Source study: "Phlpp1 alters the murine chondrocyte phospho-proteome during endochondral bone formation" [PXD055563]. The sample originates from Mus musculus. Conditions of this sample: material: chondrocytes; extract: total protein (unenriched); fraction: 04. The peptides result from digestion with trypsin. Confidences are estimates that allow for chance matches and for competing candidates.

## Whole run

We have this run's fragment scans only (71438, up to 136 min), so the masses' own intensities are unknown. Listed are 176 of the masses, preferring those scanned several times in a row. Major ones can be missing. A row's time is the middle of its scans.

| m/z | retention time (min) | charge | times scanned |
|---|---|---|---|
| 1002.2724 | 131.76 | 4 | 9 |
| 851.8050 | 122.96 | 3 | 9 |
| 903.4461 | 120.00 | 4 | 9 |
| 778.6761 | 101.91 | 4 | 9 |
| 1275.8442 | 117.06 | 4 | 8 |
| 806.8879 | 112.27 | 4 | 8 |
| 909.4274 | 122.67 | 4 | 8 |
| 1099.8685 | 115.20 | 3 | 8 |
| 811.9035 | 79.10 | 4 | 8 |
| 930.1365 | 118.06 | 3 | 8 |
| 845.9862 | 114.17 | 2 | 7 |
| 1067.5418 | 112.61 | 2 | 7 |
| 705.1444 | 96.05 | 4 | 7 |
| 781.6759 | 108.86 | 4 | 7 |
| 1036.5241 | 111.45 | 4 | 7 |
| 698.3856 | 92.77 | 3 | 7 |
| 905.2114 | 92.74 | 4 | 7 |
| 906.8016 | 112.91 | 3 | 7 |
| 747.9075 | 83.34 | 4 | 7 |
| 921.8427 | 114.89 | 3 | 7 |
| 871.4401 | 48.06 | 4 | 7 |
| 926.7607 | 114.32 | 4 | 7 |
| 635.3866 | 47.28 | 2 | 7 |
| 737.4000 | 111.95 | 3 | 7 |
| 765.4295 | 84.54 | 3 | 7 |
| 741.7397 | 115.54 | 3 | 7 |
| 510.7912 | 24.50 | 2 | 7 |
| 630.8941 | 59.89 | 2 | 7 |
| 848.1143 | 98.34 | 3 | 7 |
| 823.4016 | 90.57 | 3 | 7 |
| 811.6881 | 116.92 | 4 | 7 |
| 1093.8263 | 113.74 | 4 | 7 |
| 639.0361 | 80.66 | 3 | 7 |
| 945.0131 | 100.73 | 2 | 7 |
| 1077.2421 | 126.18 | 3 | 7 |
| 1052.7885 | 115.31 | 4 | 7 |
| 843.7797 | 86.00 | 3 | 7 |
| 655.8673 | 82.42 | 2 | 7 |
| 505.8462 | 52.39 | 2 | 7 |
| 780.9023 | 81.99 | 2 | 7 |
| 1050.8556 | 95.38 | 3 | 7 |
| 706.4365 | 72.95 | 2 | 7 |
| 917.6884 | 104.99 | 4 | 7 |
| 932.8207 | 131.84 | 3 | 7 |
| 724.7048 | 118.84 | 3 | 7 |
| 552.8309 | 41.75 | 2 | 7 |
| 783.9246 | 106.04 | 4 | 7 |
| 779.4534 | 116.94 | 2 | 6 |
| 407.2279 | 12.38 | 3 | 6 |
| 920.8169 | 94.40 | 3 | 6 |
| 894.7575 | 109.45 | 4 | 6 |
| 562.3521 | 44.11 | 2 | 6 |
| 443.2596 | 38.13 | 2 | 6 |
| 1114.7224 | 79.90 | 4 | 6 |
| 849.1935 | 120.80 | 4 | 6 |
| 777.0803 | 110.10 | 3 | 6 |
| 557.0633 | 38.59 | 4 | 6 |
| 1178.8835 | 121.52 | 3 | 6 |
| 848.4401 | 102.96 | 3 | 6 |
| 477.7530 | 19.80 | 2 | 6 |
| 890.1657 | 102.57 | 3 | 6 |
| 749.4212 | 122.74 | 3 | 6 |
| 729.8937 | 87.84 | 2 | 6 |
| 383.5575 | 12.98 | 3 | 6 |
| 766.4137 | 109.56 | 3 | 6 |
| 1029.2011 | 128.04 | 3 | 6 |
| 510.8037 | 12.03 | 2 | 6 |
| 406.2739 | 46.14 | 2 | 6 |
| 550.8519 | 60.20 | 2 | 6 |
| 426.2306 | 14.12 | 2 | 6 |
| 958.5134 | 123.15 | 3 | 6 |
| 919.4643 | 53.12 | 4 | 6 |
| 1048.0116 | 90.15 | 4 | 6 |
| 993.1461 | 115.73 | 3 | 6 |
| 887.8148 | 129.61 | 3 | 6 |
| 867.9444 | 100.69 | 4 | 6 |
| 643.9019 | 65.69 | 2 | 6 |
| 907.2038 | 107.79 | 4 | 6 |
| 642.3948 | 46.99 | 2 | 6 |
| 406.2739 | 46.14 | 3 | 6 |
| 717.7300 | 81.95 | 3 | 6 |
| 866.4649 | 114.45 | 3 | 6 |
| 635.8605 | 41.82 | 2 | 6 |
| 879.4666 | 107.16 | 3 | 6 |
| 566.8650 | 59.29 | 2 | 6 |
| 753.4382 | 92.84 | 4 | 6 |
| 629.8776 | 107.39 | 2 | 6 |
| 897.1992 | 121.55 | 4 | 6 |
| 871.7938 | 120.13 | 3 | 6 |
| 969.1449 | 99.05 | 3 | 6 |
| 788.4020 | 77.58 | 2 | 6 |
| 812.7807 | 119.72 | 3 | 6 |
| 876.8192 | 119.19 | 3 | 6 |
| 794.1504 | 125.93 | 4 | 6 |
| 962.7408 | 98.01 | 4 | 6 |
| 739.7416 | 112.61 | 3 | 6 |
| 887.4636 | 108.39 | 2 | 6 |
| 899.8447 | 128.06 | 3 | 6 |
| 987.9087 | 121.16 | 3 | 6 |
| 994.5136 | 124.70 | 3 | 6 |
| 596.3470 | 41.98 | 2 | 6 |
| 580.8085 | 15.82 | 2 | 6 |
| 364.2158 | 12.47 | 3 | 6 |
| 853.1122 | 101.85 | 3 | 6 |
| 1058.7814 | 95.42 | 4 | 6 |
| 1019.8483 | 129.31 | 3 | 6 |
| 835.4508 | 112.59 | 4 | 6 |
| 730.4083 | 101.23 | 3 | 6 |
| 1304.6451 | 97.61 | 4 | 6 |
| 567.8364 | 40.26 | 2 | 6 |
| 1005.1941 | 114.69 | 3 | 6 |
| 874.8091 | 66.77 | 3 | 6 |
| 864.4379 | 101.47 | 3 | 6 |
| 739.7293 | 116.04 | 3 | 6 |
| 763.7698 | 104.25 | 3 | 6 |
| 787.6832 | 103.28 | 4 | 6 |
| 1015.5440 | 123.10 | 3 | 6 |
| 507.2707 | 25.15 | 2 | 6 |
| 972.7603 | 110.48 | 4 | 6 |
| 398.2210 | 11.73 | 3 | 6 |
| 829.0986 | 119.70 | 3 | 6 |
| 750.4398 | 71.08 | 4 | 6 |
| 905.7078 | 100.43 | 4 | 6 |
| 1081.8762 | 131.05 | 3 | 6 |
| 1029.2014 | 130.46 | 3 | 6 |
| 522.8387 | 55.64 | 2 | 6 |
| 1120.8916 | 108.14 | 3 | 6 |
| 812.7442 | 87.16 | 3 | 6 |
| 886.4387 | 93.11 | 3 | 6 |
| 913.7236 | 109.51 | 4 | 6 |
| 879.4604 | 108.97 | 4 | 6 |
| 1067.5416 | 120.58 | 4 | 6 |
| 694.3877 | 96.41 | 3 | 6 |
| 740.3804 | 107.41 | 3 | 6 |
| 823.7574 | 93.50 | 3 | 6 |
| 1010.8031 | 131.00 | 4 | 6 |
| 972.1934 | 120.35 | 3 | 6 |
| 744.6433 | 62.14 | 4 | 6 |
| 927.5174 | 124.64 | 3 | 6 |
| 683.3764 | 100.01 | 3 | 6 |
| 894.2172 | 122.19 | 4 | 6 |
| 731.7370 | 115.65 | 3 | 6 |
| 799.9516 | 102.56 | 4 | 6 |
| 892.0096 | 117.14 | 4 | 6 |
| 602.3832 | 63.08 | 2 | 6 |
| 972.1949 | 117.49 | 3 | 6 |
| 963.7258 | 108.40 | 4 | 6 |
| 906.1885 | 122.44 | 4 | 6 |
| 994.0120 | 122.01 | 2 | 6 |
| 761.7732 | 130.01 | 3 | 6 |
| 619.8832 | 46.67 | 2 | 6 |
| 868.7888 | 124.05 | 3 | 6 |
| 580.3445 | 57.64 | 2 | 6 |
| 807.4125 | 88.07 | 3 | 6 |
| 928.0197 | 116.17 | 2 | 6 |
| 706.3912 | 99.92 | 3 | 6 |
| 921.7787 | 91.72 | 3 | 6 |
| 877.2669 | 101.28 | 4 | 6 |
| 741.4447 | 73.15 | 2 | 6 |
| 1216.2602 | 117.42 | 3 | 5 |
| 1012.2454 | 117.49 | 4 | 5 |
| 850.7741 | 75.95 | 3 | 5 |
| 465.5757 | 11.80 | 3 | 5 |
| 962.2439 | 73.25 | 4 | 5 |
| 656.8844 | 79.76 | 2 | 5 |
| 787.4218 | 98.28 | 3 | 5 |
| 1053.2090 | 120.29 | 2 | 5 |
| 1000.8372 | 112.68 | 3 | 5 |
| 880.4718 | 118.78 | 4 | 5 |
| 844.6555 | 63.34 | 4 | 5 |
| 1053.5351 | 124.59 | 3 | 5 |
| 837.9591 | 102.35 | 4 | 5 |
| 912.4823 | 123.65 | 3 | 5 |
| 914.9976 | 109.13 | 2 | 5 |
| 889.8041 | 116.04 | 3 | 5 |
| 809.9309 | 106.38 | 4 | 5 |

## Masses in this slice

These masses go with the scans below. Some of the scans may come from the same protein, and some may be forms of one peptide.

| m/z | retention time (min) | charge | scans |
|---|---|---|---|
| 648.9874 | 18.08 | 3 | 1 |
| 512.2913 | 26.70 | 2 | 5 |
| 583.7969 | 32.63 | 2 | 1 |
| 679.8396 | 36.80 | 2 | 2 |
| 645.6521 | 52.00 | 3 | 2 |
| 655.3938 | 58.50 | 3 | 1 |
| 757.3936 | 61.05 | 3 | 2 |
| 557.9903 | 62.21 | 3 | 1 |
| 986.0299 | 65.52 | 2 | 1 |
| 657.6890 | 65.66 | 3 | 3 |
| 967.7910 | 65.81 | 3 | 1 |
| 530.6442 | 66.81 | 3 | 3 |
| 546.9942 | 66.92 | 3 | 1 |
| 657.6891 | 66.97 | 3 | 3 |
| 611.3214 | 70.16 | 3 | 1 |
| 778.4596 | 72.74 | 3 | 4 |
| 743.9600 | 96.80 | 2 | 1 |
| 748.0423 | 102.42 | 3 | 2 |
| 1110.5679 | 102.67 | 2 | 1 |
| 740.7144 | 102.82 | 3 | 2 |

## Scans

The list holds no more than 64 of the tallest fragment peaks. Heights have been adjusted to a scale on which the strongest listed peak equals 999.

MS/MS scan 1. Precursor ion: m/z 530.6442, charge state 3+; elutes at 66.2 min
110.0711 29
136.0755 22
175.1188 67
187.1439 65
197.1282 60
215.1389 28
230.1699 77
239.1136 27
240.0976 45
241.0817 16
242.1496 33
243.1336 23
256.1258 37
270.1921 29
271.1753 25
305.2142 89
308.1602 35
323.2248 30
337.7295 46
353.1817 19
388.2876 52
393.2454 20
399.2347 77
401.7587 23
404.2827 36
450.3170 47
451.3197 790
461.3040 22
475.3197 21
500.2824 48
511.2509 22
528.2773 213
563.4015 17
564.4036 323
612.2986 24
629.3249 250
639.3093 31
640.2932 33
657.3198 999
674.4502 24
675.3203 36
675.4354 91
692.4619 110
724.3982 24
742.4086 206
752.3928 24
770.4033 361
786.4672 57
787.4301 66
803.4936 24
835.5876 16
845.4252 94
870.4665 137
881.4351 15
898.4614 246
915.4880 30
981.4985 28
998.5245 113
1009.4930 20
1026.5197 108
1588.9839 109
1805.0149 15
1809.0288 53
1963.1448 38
Peak labels: 451.3197 y1, 564.4036 y2, 692.4619 y3, 270.1921 b2, 399.2347 b3, 528.2773 b4, 657.3198 b5, 770.4033 b6, 898.4614 b7, 1026.5197 b8, 674.4502 y3-H2O, 675.4354 y3-NH3, 803.4936 y4-NH3, 511.2509 b4-NH3, 256.1258 b4-NH3++, 639.3093 b5-H2O, 640.2932 b5-NH3, 752.3928 b6-H2O, 881.4351 b7-NH3, 1009.4930 b8-NH3, 500.2824 a4, 629.3249 a5, 742.4086 a6, 870.4665 a7, 998.5245 a8, 215.1389 int(LE-CO), 242.1496 int(LQ), 243.1336 int(LE), 305.2142 cleaved tag
Top hit: RLEEELQQLK[+304.2071] (very strong)

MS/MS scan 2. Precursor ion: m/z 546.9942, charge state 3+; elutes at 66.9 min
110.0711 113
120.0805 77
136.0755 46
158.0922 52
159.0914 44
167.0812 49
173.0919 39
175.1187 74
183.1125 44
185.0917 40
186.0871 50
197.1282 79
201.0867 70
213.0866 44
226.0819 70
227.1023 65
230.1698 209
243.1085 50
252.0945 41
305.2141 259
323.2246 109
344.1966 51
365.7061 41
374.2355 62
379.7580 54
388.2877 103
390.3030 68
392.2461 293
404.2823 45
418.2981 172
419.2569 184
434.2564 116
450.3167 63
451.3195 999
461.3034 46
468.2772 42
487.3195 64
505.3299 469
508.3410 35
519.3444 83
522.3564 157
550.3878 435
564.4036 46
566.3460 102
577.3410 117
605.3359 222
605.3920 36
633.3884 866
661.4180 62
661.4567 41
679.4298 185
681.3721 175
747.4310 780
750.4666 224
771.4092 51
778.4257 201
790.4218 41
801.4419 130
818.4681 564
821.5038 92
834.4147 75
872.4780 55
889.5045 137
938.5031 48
Peak labels: 451.3195 y1, 550.3878 y2, 679.4298 y3, 750.4666 y4, 821.5038 y5, 392.2461 b1, 505.3299 b2, 633.3884 b3, 747.4310 b4, 818.4681 b5, 889.5045 b6, 661.4180 y3-H2O, 487.3195 b2-H2O, 801.4419 b5-NH3, 872.4780 b6-NH3, 605.3920 a3, 158.0922 int(NA-CO), 173.0919 int(AE-CO), 186.0871 int(NA), 201.0867 int(AE), 243.1085 int(QN), 305.2141 cleaved tag
Top hit: [+304.2071]-SLQNAAAEVK[+304.2071] (very strong)

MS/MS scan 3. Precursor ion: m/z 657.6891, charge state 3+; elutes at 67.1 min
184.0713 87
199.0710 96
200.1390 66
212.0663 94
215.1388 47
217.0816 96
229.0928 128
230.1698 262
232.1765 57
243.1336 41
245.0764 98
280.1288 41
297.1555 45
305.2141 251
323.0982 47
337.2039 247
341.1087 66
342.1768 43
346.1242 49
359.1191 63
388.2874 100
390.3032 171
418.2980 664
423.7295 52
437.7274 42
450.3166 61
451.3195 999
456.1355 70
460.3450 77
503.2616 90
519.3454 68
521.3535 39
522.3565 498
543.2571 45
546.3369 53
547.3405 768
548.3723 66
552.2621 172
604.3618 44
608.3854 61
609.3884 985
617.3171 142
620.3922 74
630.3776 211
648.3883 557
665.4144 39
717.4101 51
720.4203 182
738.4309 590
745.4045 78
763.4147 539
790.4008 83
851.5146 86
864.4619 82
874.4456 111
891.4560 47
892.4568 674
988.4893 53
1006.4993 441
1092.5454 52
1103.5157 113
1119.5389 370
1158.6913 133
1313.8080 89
Peak labels: 451.3195 y1, 522.3565 y2, 609.3884 y3, 738.4309 y4, 851.5146 y5, 418.2980 b1, 547.3405 b2, 648.3883 b3, 763.4147 b4, 892.4568 b5, 1006.4993 b6, 720.4203 y4-H2O, 630.3776 b3-H2O, 745.4045 b4-H2O, 874.4456 b5-H2O, 988.4893 b6-H2O, 1103.5157 b7-NH3, 390.3032 a1, 519.3454 a2, 620.3922 a3, 864.4619 a5, 199.0710 int(TN[+0.9840]-H2O), 215.1388 int(LE-CO), 217.0816 int(TN[+0.9840]), 229.0928 int(NN), 243.1336 int(LE), 245.0764 int(N[+0.9840]E), 341.1087 int(N[+0.9840]EN-H2O), 342.1768 int(NNL), 346.1242 int(ETN[+0.9840]), 359.1191 int(N[+0.9840]EN), 305.2141 cleaved tag
Top hit: [+304.2071]-IETN[+0.9840]ENNLESAK[+304.2071] (very strong)

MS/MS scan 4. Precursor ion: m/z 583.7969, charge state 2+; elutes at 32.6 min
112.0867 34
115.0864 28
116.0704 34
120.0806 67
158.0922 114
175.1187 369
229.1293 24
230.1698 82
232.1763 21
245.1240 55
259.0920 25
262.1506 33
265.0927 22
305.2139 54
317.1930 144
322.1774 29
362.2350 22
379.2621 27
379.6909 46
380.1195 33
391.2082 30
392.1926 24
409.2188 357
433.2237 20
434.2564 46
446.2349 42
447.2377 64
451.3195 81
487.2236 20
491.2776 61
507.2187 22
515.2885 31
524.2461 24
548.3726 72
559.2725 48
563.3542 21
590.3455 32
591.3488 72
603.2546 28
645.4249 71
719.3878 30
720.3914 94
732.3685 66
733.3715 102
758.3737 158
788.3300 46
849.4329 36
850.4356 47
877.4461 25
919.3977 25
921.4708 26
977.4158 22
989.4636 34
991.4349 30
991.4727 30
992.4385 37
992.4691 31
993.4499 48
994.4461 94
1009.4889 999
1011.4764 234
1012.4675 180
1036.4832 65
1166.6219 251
Peak labels: 175.1187 y1, 262.1506 y2, 409.2188 y3, 524.2461 y4, 362.2350 b1, 515.2885 b2, 758.3737 b4, 379.6909 b4++, 992.4691 b6, 158.0922 y1-NH3, 245.1240 y2-NH3, 391.2082 y3-H2O, 392.1926 y3-NH3, 507.2187 y4-NH3, 788.3300 y6-NH3, 112.0867 imm R-NH3, 120.0806 imm F, 305.2139 cleaved tag
Top hit: [+304.2071]-GH[+15.9949]QDFSR (strong)

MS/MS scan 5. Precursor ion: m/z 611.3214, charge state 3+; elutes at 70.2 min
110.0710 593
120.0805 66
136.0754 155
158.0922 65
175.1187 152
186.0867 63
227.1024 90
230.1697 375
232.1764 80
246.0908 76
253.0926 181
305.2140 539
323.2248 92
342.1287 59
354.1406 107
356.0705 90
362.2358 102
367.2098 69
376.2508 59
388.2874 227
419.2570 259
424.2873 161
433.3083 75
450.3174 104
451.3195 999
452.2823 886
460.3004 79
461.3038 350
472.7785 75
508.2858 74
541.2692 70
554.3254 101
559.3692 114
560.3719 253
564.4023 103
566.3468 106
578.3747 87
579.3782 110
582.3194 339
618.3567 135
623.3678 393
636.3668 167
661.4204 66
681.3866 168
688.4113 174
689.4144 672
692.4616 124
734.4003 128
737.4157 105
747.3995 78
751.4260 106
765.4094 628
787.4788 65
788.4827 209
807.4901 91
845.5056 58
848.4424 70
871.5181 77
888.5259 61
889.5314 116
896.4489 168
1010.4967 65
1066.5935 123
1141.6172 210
Peak labels: 451.3195 y1, 566.3468 y2, 623.3678 y3, 751.4260 y4, 452.2823 b1, 636.3668 b3, 765.4094 b4, 896.4489 b5, 1010.4967 b6, 433.3083 y1-H2O, 734.4003 y4-NH3, 367.2098 y4-H2O++, 618.3567 b3-H2O, 747.3995 b4-H2O, 424.2873 a1, 737.4157 a4, 120.0805 imm F, 305.2140 cleaved tag
Top hit: [+304.2071]-FPSEMNAQGDK[+304.2071] (very strong)
Another precursor seems to contribute: [+304.2071]-GVVEVTHDLQK[+304.2071] [z=3] - 461.3038 b2, 560.3719 b3, 579.3782 y2, 689.4144 b4, 692.4616 y3, 788.4827 b5, 807.4901 y4, 889.5314 b6, 1141.6172 b8

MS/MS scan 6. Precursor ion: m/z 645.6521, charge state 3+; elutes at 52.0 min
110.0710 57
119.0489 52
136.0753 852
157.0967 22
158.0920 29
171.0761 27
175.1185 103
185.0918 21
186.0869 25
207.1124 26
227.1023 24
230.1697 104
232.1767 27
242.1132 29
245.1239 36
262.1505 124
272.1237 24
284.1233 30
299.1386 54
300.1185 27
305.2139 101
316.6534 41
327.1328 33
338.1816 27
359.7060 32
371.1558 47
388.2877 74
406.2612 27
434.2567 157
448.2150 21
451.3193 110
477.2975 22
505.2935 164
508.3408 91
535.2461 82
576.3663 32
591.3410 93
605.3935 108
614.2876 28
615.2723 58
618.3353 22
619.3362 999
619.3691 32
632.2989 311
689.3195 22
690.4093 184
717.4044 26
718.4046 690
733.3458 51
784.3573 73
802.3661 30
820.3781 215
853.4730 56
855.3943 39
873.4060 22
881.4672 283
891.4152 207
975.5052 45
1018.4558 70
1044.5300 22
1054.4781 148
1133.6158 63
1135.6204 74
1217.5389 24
Peak labels: 175.1185 y1, 262.1505 y2, 448.2150 y4, 535.2461 y5, 632.2989 y6, 316.6534 y6++, 733.3458 y7, 820.3781 y8, 891.4152 y9, 1054.4781 y10, 1217.5389 y11, 434.2567 b1, 505.2935 b2, 619.3362 b3, 718.4046 b4, 881.4672 b5, 1044.5300 b6, 158.0920 y1-NH3, 245.1239 y2-NH3, 614.2876 y6-H2O, 615.2723 y6-NH3, 802.3661 y8-H2O, 873.4060 y9-H2O, 406.2612 a1, 477.2975 a2, 591.3410 a3, 690.4093 a4, 853.4730 a5, 157.0967 int(PS-CO), 185.0918 int(PS), 186.0869 int(AN), 242.1132 int(PSG), 299.1386 int(YY-CO), 327.1328 int(YY), 371.1558 int(PSGE), 136.0753 imm Y, 305.2139 cleaved tag
Top hit: [+304.2071]-EANVYYASTPSGESR (very strong)

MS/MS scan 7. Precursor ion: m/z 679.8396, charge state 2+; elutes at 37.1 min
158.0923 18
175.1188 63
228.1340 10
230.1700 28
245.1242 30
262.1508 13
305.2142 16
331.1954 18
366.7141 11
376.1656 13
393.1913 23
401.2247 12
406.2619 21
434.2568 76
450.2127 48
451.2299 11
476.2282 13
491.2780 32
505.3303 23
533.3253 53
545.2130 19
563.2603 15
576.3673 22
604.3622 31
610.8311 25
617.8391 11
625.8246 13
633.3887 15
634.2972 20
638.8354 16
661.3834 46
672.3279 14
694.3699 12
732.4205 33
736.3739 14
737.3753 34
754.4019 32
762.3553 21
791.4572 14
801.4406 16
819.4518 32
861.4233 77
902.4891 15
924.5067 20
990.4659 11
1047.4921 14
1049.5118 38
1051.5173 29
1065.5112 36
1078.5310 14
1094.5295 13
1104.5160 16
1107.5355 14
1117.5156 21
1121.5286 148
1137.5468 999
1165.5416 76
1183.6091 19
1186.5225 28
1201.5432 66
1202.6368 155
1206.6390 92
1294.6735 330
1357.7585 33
Peak labels: 175.1188 y1, 262.1508 y2, 393.1913 y3, 434.2568 b1, 533.3253 b2, 661.3834 b3, 732.4205 b4, 819.4518 b5, 158.0923 y1-NH3, 245.1242 y2-NH3, 376.1656 y3-NH3, 476.2282 y4-CH4SO, 563.2603 y5-CH4SO, 634.2972 y6-CH4SO, 762.3553 y7-CH4SO, 861.4233 y8-CH4SO, 801.4406 b5-H2O, 902.4891 b6-CH4SO, 406.2619 a1, 505.3303 a2, 633.3887 a3, 791.4572 a5, 305.2142 cleaved tag
Top hit: [+304.2071]-EVQASM[+15.9949]MSR (strong)

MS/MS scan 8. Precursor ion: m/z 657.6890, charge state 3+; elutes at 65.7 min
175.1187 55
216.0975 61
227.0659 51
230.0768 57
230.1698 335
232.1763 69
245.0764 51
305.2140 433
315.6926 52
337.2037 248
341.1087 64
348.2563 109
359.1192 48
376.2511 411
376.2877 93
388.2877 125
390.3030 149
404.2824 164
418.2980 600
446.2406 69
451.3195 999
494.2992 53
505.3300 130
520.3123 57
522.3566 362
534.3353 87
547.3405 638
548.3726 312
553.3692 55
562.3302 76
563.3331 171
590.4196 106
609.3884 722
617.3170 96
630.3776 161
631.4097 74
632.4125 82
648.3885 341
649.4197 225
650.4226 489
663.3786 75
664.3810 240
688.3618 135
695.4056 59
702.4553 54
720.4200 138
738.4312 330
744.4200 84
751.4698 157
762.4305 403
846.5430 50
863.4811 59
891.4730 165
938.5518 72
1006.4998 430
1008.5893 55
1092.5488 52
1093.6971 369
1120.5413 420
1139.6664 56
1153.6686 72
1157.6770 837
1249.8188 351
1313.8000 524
The same precursor as scan 3. A modification may sit on another residue here, which would move the fragments between the two sites. The peaks in common include scan 3's b1, b2, b3, b6, y1, y2, y3 and y4.
Peak labels: 451.3195 y1, 522.3566 y2, 609.3884 y3, 738.4312 y4, 418.2980 b1, 547.3405 b2, 648.3885 b3, 762.4305 b4, 891.4730 b5, 1006.4998 b6, 1120.5413 b7, 505.3300 y2-NH3, 720.4200 y4-H2O, 630.3776 b3-H2O, 744.4200 b4-H2O, 390.3030 a1, 863.4811 a5, 1092.5488 a7, 216.0975 int(TN), 227.0659 int(EN[+0.9840]-H2O), 230.0768 int(N[+0.9840]N), 245.0764 int(EN[+0.9840]), 341.1087 int(NEN[+0.9840]-H2O), 359.1192 int(NEN[+0.9840]), 305.2140 cleaved tag
Top hit: [+304.2071]-IETNEN[+0.9840]NLESAK[+304.2071] (strong)

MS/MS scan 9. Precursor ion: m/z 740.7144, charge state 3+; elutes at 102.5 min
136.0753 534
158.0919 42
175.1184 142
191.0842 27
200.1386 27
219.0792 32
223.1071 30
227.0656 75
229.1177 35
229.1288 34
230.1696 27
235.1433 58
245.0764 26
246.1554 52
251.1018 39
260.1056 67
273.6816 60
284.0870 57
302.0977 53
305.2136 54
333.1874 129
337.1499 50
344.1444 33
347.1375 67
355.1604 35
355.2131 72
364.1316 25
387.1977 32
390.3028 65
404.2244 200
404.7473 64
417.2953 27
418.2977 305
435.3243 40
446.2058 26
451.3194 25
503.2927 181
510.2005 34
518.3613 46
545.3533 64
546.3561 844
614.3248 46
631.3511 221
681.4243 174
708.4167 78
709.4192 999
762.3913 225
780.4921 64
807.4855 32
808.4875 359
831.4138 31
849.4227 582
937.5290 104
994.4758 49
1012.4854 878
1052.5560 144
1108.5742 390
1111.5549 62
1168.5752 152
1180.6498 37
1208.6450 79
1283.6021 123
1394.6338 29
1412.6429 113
Peak labels: 175.1184 y1, 246.1554 y2, 333.1874 y3, 404.2244 y4, 503.2927 y5, 631.3511 y6, 762.3913 y7, 849.4227 y8, 1012.4854 y9, 1111.5549 y10, 1168.5752 y11, 1283.6021 y12, 1412.6429 y13, 418.2977 b1, 546.3561 b2, 709.4192 b3, 808.4875 b4, 937.5290 b5, 1052.5560 b6, 1208.6450 b8, 158.0919 y1-NH3, 229.1288 y2-NH3, 387.1977 y4-NH3, 614.3248 y6-NH3, 831.4138 y8-H2O, 994.4758 y9-H2O, 1394.6338 y13-H2O, 390.3028 a1, 518.3613 a2, 681.4243 a3, 780.4921 a4, 1180.6498 a8, 191.0842 int(SM-CO), 219.0792 int(SM), 223.1071 int(YS-CO), 227.0656 int(ED-H2O), 229.1177 int(VE), 245.0764 int(ED), 251.1018 int(YS), 260.1056 int(MQ), 284.0870 int(EDG-H2O), 302.0977 int(EDG), 344.1444 int(VED), 347.1375 int(SMQ), 446.2058 int(SMQV), 510.2005 int(YSMQ), 136.0753 imm Y, 305.2136 cleaved tag
Top hit: [+304.2071]-LQYVEDGVYSMQVASAR (very strong)

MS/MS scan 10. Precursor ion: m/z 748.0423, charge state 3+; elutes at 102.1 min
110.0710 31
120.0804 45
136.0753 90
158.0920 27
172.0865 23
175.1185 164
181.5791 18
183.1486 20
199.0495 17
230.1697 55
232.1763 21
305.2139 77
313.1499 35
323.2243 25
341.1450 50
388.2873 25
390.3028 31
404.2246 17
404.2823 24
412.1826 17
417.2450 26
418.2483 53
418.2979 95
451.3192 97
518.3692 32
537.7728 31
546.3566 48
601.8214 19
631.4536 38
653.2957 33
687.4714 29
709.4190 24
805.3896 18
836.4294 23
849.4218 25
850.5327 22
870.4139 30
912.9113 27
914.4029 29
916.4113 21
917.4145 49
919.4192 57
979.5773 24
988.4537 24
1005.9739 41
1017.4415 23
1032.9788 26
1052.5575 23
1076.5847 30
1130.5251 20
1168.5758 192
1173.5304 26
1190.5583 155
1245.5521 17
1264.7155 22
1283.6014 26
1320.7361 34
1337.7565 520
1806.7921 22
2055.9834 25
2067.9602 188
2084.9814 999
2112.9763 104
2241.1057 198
Compared with scan 9, the neutral mass is about 21.98 Da heavier. The peaks in common include that scan's b1, b2, b3, y1, y4, y8 and y11.
Peak labels: 175.1185 y1, 404.2246 y4, 849.4218 y8, 1168.5758 y11, 653.2957 y12++, 912.9113 y16++, 418.2979 b1, 546.3566 b2, 709.4190 b3, 158.0920 y1-NH3, 1806.7921 y16-H2O, 390.3028 a1, 136.0753 imm Y, 305.2139 cleaved tag
Top hit: [+304.2071]-LQYVEDGVYSMQVASAR with a sodium ion in place of a proton (+21.982 Da) (unlocalised) (strong)

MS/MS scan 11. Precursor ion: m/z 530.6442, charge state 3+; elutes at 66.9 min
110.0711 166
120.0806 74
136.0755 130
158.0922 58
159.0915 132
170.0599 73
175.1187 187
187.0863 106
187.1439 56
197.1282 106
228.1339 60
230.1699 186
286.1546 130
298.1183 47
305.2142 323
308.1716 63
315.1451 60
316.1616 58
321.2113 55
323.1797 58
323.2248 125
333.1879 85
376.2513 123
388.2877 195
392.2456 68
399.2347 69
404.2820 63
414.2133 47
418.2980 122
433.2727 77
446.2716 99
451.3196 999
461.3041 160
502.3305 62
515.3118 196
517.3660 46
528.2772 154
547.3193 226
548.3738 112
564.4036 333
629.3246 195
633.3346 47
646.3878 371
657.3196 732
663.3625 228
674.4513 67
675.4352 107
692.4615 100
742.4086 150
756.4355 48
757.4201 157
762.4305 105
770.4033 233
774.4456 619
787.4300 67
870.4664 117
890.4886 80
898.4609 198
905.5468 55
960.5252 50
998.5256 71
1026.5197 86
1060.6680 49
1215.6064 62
Same precursor as scan 1. Recurring here: scan 1's b4, b5, b6, b7, b8, y1, y2 and y3.
Peak labels: 451.3196 y1, 564.4036 y2, 692.4615 y3, 399.2347 b3, 528.2772 b4, 657.3196 b5, 770.4033 b6, 898.4609 b7, 1026.5197 b8, 674.4513 y3-H2O, 675.4352 y3-NH3, 629.3246 a5, 742.4086 a6, 870.4664 a7, 998.5256 a8, 305.2142 cleaved tag
Top hit: RLEEELQQLK[+304.2071] (very strong)

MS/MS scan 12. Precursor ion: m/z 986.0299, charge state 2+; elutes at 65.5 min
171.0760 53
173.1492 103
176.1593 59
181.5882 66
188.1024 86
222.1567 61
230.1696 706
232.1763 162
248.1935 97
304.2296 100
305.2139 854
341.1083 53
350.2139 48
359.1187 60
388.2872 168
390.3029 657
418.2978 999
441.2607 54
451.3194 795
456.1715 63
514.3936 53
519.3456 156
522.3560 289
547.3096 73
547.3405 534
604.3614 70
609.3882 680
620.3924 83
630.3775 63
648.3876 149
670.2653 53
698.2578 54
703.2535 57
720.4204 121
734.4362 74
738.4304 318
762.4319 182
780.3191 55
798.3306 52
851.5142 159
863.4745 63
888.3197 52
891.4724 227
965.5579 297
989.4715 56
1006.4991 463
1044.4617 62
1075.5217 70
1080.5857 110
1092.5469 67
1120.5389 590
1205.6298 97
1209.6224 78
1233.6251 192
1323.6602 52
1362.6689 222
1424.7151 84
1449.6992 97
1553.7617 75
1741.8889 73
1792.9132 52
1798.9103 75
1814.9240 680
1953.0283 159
Same neutral mass as scan 8, in a different charge state and at about the same time. The peaks in common include that scan's b4, b5, b6, b7, y1, y2, y3 and y4.
Peak labels: 451.3194 y1, 522.3560 y2, 609.3882 y3, 738.4304 y4, 851.5142 y5, 965.5579 y6, 1080.5857 y7, 1209.6224 y8, 1323.6602 y9, 1424.7151 y10, 1553.7617 y11, 418.2978 b1, 547.3405 b2, 648.3876 b3, 762.4319 b4, 891.4724 b5, 1006.4991 b6, 1120.5389 b7, 1233.6251 b8, 1362.6689 b9, 1449.6992 b10, 720.4204 y4-H2O, 630.3775 b3-H2O, 989.4715 b6-NH3, 390.3029 a1, 519.3456 a2, 620.3924 a3, 734.4362 a4, 863.4745 a5, 1092.5469 a7, 1205.6298 a8, 341.1083 int(NEN[+0.9840]-H2O), 359.1187 int(NEN[+0.9840]), 305.2139 cleaved tag
Top hit: [+304.2071]-IETNEN[+0.9840]NLESAK[+304.2071] (very strong)

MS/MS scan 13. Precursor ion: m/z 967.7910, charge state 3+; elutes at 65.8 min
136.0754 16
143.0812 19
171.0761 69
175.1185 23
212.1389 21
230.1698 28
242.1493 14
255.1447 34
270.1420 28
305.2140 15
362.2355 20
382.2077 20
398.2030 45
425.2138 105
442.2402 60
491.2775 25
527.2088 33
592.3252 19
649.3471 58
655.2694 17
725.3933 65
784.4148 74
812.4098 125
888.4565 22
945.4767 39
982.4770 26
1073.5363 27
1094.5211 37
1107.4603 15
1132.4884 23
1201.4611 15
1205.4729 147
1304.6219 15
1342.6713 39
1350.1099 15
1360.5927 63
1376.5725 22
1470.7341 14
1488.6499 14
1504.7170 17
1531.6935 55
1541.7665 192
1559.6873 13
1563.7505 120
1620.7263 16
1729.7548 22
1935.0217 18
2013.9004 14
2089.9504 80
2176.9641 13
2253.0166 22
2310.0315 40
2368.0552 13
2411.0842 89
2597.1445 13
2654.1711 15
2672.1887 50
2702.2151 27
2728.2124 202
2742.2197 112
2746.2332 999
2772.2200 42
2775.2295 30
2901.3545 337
Peak labels: none
Top hit: unknown

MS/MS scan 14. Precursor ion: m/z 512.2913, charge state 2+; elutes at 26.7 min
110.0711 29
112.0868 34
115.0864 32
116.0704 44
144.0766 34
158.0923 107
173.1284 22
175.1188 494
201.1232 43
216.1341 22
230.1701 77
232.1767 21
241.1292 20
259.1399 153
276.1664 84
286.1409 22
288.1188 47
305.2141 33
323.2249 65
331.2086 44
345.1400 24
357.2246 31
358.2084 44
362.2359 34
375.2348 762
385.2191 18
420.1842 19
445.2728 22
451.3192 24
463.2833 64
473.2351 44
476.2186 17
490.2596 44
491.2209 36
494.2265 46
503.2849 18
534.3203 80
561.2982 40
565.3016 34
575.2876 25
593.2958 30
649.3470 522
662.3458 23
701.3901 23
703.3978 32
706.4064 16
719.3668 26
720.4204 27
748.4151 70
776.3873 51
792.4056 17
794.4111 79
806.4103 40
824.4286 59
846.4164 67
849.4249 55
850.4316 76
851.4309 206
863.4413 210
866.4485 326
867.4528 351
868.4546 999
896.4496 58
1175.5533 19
Peak labels: 175.1188 y1, 276.1664 y2, 375.2348 y3, 490.2596 y4, 561.2982 y5, 662.3458 y6, 362.2359 b1, 463.2833 b2, 534.3203 b3, 649.3470 b4, 748.4151 b5, 158.0923 y1-NH3, 259.1399 y2-NH3, 357.2246 y3-H2O, 358.2084 y3-NH3, 473.2351 y4-NH3, 445.2728 b2-H2O, 720.4204 a5, 503.2849 parent-H2O++, 173.1284 int(VT-CO), 201.1232 int(VT), 286.1409 int(ADV), 288.1188 int(TAD), 112.0868 imm R-NH3, 305.2141 cleaved tag
Top hit: [+304.2071]-GTADVTR (very strong)

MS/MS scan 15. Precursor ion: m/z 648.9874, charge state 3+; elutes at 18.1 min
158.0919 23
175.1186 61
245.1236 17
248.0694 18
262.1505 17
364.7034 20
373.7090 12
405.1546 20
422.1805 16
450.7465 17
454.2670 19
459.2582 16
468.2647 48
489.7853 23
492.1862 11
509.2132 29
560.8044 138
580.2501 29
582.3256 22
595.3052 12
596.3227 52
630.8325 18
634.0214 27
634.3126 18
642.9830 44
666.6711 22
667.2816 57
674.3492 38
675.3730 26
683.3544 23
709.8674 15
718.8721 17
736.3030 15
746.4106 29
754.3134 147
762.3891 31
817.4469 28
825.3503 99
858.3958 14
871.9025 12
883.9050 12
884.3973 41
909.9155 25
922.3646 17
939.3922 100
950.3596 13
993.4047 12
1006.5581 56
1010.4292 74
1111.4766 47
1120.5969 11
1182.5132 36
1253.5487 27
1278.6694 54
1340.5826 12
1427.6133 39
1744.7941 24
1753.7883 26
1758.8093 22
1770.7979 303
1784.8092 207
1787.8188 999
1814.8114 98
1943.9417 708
Peak labels: 175.1186 y1, 262.1505 y2, 422.1805 y3, 509.2132 y4, 580.2501 y5, 667.2816 y6, 754.3134 y7, 825.3503 y8, 939.3922 y9, 1010.4292 y10, 1111.4766 y11, 1182.5132 y12, 1253.5487 y13, 1340.5826 y14, 1427.6133 y15, 468.2647 b7++, 1006.5581 b8, 1120.5969 b9, 560.8044 b9++, 596.3227 b10++, 1278.6694 b11, 683.3544 b12++, 718.8721 b13++, 762.3891 b14++, 158.0919 y1-NH3, 245.1236 y2-NH3, 405.1546 y3-NH3, 492.1862 y4-NH3, 736.3030 y7-H2O, 922.3646 y9-NH3, 993.4047 y10-NH3, 675.3730 b4-NH3, 746.4106 b5-NH3, 373.7090 b5-NH3++, 817.4469 b6-NH3, 459.2582 b7-H2O++, 630.8325 b11-H2O++, 674.3492 b12-H2O++, 709.8674 b13-H2O++, 642.9830 parent-H2O+++
Top hit: [+304.2071]-GRSSAATANASSASC[+57.0215]SR (very strong)

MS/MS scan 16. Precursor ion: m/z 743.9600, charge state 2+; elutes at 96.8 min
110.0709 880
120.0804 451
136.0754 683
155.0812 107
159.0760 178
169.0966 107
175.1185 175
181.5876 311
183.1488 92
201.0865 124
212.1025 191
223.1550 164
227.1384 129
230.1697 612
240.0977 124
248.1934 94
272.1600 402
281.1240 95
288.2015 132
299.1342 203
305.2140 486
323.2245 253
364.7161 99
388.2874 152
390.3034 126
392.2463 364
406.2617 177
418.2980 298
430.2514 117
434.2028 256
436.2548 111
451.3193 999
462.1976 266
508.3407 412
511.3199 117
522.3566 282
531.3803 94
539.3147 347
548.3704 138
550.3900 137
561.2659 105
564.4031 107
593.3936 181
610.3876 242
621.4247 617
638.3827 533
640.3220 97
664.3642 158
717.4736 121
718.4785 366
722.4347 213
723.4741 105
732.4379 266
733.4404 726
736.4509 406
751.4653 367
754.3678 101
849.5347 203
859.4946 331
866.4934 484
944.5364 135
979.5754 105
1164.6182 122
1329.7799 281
Peak labels: 451.3193 y1, 508.3407 y2, 621.4247 y3, 736.4509 y4, 849.5347 y5, 392.2463 b1, 539.3147 b2, 638.3827 b3, 751.4653 b4, 866.4934 b5, 979.5754 b6, 511.3199 a2, 610.3876 a3, 723.4741 a4, 120.0804 imm F, 305.2140 cleaved tag
Top hit: [+304.2071]-SFVLN[+0.9840]LGK[+304.2071] (very strong)

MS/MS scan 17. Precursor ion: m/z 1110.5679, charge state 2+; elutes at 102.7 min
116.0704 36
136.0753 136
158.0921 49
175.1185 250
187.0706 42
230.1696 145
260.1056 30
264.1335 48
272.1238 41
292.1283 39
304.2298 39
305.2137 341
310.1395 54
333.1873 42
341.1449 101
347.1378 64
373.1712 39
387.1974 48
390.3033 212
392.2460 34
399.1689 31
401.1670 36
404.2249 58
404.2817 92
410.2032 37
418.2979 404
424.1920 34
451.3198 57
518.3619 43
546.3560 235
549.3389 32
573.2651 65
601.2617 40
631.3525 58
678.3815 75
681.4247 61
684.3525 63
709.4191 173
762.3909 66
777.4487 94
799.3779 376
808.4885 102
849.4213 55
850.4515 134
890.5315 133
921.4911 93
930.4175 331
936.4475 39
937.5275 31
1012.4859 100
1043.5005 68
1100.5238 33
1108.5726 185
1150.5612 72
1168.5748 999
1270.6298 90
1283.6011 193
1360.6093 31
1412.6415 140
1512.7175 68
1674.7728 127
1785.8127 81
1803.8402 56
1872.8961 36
Same neutral mass as scan 9, at another charge and at about the same time. Shared peaks include that scan's y4, y6, y7, y8, y9, y11, y12 and y13.
Peak labels: 175.1185 y1, 333.1873 y3, 404.2249 y4, 631.3525 y6, 762.3909 y7, 849.4213 y8, 1012.4859 y9, 1168.5748 y11, 1283.6011 y12, 1412.6415 y13, 1674.7728 y15, 418.2979 b1, 546.3560 b2, 709.4191 b3, 808.4885 b4, 937.5275 b5, 158.0921 y1-NH3, 387.1974 y4-NH3, 1150.5612 y11-H2O, 1785.8127 y16-NH3, 390.3033 a1, 518.3619 a2, 681.4247 a3, 260.1056 int(MQ), 264.1335 int(QY-CO), 272.1238 int(DGV), 292.1283 int(QY), 347.1378 int(SMQ), 401.1670 int(VEDG), 136.0753 imm Y, 305.2137 cleaved tag
Top hit: [+304.2071]-LQYVEDGVYSMQVASAR (very strong)
Another precursor seems to contribute: [+304.2071]-SYEDMIGEEVPPDQYYWAPLAQHER [z=3] - 684.3525 b3, 799.3779 b4, 850.4515 y7, 921.4911 y8, 930.4175 b5, 1043.5005 b6, 1100.5238 b7, 1270.6298 y10

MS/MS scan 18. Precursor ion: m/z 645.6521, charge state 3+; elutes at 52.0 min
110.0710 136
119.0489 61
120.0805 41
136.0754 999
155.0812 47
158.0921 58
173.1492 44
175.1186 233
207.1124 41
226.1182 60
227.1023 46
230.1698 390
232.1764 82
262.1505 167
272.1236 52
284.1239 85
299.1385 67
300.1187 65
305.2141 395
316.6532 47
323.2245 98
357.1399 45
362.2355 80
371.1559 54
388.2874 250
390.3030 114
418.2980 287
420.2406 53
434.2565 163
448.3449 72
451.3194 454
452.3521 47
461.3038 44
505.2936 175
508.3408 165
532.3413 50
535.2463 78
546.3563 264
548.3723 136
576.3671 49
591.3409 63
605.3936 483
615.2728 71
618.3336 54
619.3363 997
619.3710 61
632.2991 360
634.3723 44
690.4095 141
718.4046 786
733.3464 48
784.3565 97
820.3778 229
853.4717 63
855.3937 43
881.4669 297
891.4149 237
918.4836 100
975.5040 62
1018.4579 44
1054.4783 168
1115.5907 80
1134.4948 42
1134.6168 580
The same precursor as scan 6 and at about the same time. Recurring here: that scan's y2, y5, y6, y6++, y7, y8, y9 and y10.
Peak labels: 175.1186 y1, 262.1505 y2, 535.2463 y5, 632.2991 y6, 316.6532 y6++, 733.3464 y7, 820.3778 y8, 891.4149 y9, 1054.4783 y10, 434.2565 b1, 505.2936 b2, 619.3363 b3, 718.4046 b4, 881.4669 b5, 158.0921 y1-NH3, 615.2728 y6-NH3, 591.3409 a3, 690.4095 a4, 853.4717 a5, 371.1559 int(PSGE), 136.0754 imm Y, 305.2141 cleaved tag
Top hit: [+304.2071]-EANVYYASTPSGESR (very strong)

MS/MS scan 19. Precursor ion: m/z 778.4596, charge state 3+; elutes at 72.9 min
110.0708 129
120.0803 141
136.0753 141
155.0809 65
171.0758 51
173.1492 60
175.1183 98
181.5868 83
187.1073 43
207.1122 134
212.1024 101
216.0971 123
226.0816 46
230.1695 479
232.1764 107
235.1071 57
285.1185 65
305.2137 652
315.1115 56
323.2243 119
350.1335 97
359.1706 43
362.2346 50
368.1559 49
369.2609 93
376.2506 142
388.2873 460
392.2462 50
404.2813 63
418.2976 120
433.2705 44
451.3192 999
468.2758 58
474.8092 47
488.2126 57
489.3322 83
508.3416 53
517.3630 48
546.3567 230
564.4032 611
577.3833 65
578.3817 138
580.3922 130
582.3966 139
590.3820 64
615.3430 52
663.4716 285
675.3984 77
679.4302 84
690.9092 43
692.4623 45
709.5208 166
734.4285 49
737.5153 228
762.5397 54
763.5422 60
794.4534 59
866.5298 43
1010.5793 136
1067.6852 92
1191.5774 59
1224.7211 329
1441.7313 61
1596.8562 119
Peak labels: 451.3192 y1, 564.4032 y2, 692.4623 y3, 866.5298 y5, 1010.5793 y7, 1596.8562 y12, 737.5153 b1, 369.2609 b1++, 474.8092 b3++, 1224.7211 b5, 690.9092 b7++, 734.4285 b8++, 468.2758 y6-H2O++, 709.5208 a1, 359.1706 int(PNF), 488.2126 int(PNFE), 120.0803 imm F, 305.2137 cleaved tag
Top hit: [+304.2071]-K[+304.2071]PNFEVGSSSQLK[+304.2071] (very strong)

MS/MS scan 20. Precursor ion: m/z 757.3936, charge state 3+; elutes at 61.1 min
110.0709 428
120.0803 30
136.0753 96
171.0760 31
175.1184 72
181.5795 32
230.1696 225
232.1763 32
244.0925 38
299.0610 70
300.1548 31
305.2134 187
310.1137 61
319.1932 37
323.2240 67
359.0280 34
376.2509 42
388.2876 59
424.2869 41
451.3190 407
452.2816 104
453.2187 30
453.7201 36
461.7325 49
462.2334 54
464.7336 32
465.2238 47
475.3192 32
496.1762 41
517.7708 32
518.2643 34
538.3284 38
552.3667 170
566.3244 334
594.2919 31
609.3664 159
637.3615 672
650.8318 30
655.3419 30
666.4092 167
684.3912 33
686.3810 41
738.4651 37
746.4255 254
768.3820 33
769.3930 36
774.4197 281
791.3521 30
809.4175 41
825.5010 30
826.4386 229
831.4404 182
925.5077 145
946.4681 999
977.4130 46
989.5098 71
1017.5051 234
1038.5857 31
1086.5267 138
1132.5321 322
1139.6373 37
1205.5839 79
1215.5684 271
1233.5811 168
Peak labels: 451.3190 y1, 552.3667 y2, 666.4092 y3, 826.4386 y4, 925.5077 y5, 1038.5857 y6, 1139.6373 y7, 452.2816 b1, 566.3244 b2, 637.3615 b3, 774.4197 b4, 831.4404 b5, 946.4681 b6, 1017.5051 b7, 809.4175 y4-NH3, 464.7336 b6-H2O++, 465.2238 b6-NH3++, 1215.5684 b9-NH3, 424.2869 a1, 538.3284 a2, 609.3664 a3, 746.4255 a4, 989.5098 a7, 244.0925 int(GDA), 310.1137 int(HGD), 110.0709 imm H, 120.0803 imm F, 305.2134 cleaved tag
Top hit: [+304.2071]-FNAHGDANTIVC[+57.0215]NTK[+304.2071] (strong)

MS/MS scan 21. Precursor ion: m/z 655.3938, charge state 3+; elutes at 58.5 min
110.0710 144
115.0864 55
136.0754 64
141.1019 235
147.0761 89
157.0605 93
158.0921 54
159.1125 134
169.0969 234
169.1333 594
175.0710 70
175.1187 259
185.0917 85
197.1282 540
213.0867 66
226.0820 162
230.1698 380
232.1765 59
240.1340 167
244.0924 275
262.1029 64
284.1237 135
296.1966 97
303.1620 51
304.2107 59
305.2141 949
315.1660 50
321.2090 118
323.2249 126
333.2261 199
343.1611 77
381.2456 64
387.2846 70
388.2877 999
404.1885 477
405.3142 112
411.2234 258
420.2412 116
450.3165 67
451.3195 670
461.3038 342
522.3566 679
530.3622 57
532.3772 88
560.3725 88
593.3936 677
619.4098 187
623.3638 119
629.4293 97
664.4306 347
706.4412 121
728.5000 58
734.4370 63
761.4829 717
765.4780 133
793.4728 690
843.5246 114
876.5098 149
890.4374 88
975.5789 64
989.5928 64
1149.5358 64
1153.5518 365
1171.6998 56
Peak labels: 451.3195 y1, 522.3566 y2, 593.3936 y3, 664.4306 y4, 761.4829 y5, 381.2456 y5++, 876.5098 y6, 975.5789 y7, 1171.6998 y9, 175.0710 b2, 262.1029 b3, 793.4728 b5, 989.5928 b7, 843.5246 y11-NH3++, 157.0605 b2-H2O, 244.0924 b3-H2O, 343.1611 b4-H2O, 147.0761 a2, 765.4780 a5, 240.1340 int(PAA), 284.1237 int(DPA), 296.1966 int(PVV), 411.2234 int(PVVD), 619.4098 int(SVK[+304.2071]), 629.4293 int(VK[+304.2071]P), 706.4412 int(SSVK[+304.2071]), 728.5000 int(VK[+304.2071]PV), 305.2141 cleaved tag
Top hit: SSSVK[+304.2071]PVVDPAAAK[+304.2071] (very strong)

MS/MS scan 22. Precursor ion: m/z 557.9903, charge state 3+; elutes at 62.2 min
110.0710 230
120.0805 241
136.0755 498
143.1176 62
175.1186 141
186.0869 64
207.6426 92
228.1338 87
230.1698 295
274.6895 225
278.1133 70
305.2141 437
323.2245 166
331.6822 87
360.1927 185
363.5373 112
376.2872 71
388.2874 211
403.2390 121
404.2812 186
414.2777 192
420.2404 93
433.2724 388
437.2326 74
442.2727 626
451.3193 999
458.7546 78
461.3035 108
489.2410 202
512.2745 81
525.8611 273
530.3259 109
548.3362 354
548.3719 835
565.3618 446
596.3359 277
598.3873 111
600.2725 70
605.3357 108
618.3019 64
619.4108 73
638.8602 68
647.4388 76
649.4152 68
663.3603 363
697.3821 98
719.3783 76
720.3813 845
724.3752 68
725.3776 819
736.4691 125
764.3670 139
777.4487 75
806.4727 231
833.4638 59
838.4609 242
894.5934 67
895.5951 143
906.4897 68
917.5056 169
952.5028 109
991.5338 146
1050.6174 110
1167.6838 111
Peak labels: 451.3193 y1, 548.3719 y2, 274.6895 y2++, 649.4152 y3, 433.2724 b1, 596.3359 b2, 725.3776 b3, 838.4609 b4, 952.5028 b5, 697.3821 a3, 136.0755 imm Y, 305.2141 cleaved tag
Top hit: [+304.2071]-QYEINATPK[+304.2071] (very strong)

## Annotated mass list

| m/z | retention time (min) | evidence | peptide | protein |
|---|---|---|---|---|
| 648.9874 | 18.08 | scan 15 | [+304.2071]-GRSSAATANASSASC[+57.0215]SR | Ckap4 |
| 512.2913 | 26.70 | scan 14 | [+304.2071]-GTADVTR | Slc2a1 |
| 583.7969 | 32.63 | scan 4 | [+304.2071]-GH[+15.9949]QDFSR | Ckap4 |
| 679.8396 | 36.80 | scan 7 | [+304.2071]-EVQASM[+15.9949]MSR | Ckap4 |
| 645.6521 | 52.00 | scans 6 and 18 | [+304.2071]-EANVYYASTPSGESR | Riok1 |
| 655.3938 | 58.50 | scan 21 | SSSVK[+304.2071]PVVDPAAAK[+304.2071] | Ciapin1 |
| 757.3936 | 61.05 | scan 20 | [+304.2071]-FNAHGDANTIVC[+57.0215]NTK[+304.2071] | Lgals1 |
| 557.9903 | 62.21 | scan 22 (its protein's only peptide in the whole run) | [+304.2071]-QYEINATPK[+304.2071] | Fnbp4 (rests on one peptide) |
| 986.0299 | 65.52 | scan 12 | [+304.2071]-IETNEN[+0.9840]NLESAK[+304.2071] | Ckap4 |
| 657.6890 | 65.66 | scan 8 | [+304.2071]-IETNEN[+0.9840]NLESAK[+304.2071] | Ckap4 |
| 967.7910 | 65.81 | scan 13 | not assigned | - |
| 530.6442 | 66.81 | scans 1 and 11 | RLEEELQQLK[+304.2071] | Ckap4 |
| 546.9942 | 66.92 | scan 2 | [+304.2071]-SLQNAAAEVK[+304.2071] | Riok1 |
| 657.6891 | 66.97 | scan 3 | [+304.2071]-IETN[+0.9840]ENNLESAK[+304.2071] | Ckap4 |
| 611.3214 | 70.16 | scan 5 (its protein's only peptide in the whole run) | [+304.2071]-FPSEMNAQGDK[+304.2071] | Tes (rests on one peptide) |
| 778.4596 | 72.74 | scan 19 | [+304.2071]-K[+304.2071]PNFEVGSSSQLK[+304.2071] | Ciapin1 |
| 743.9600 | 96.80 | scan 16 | [+304.2071]-SFVLN[+0.9840]LGK[+304.2071] | Lgals1 |
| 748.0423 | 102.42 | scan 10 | [+304.2071]-LQYVEDGVYSMQVASAR plus a sodium ion in place of a proton (+21.982 Da), site not determined | Ckap4 |
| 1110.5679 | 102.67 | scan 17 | [+304.2071]-LQYVEDGVYSMQVASAR | Ckap4 |
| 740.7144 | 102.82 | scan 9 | [+304.2071]-LQYVEDGVYSMQVASAR | Ckap4 |

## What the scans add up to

- Scans 1, 3, 4, 7, 8, 9, 10, 11, 12, 15 and 17: 6 peptides of Cytoskeleton-associated protein 4 (Ckap4, Q8BMK4). These scans cover residues 65-81, 119-125, 275-283, 352-361, 393-409 and 540-551 of its 575 residues.
- Scans 2, 6 and 18: 2 peptides of Serine/threonine-protein kinase RIO1 (Riok1, Q922Q2). These scans cover residues 43-52 and 190-204 of its 567 residues.
- Scans 16 and 20: 2 peptides of Galectin-1 (Lgals1, P16045). These scans cover residues 30-37 and 50-64 of its 135 residues.
- Scans 19 and 21: 2 peptides of Anamorsin (Ciapin1, Q8WTY4). These scans cover residues 163-175 and 181-194 of its 309 residues.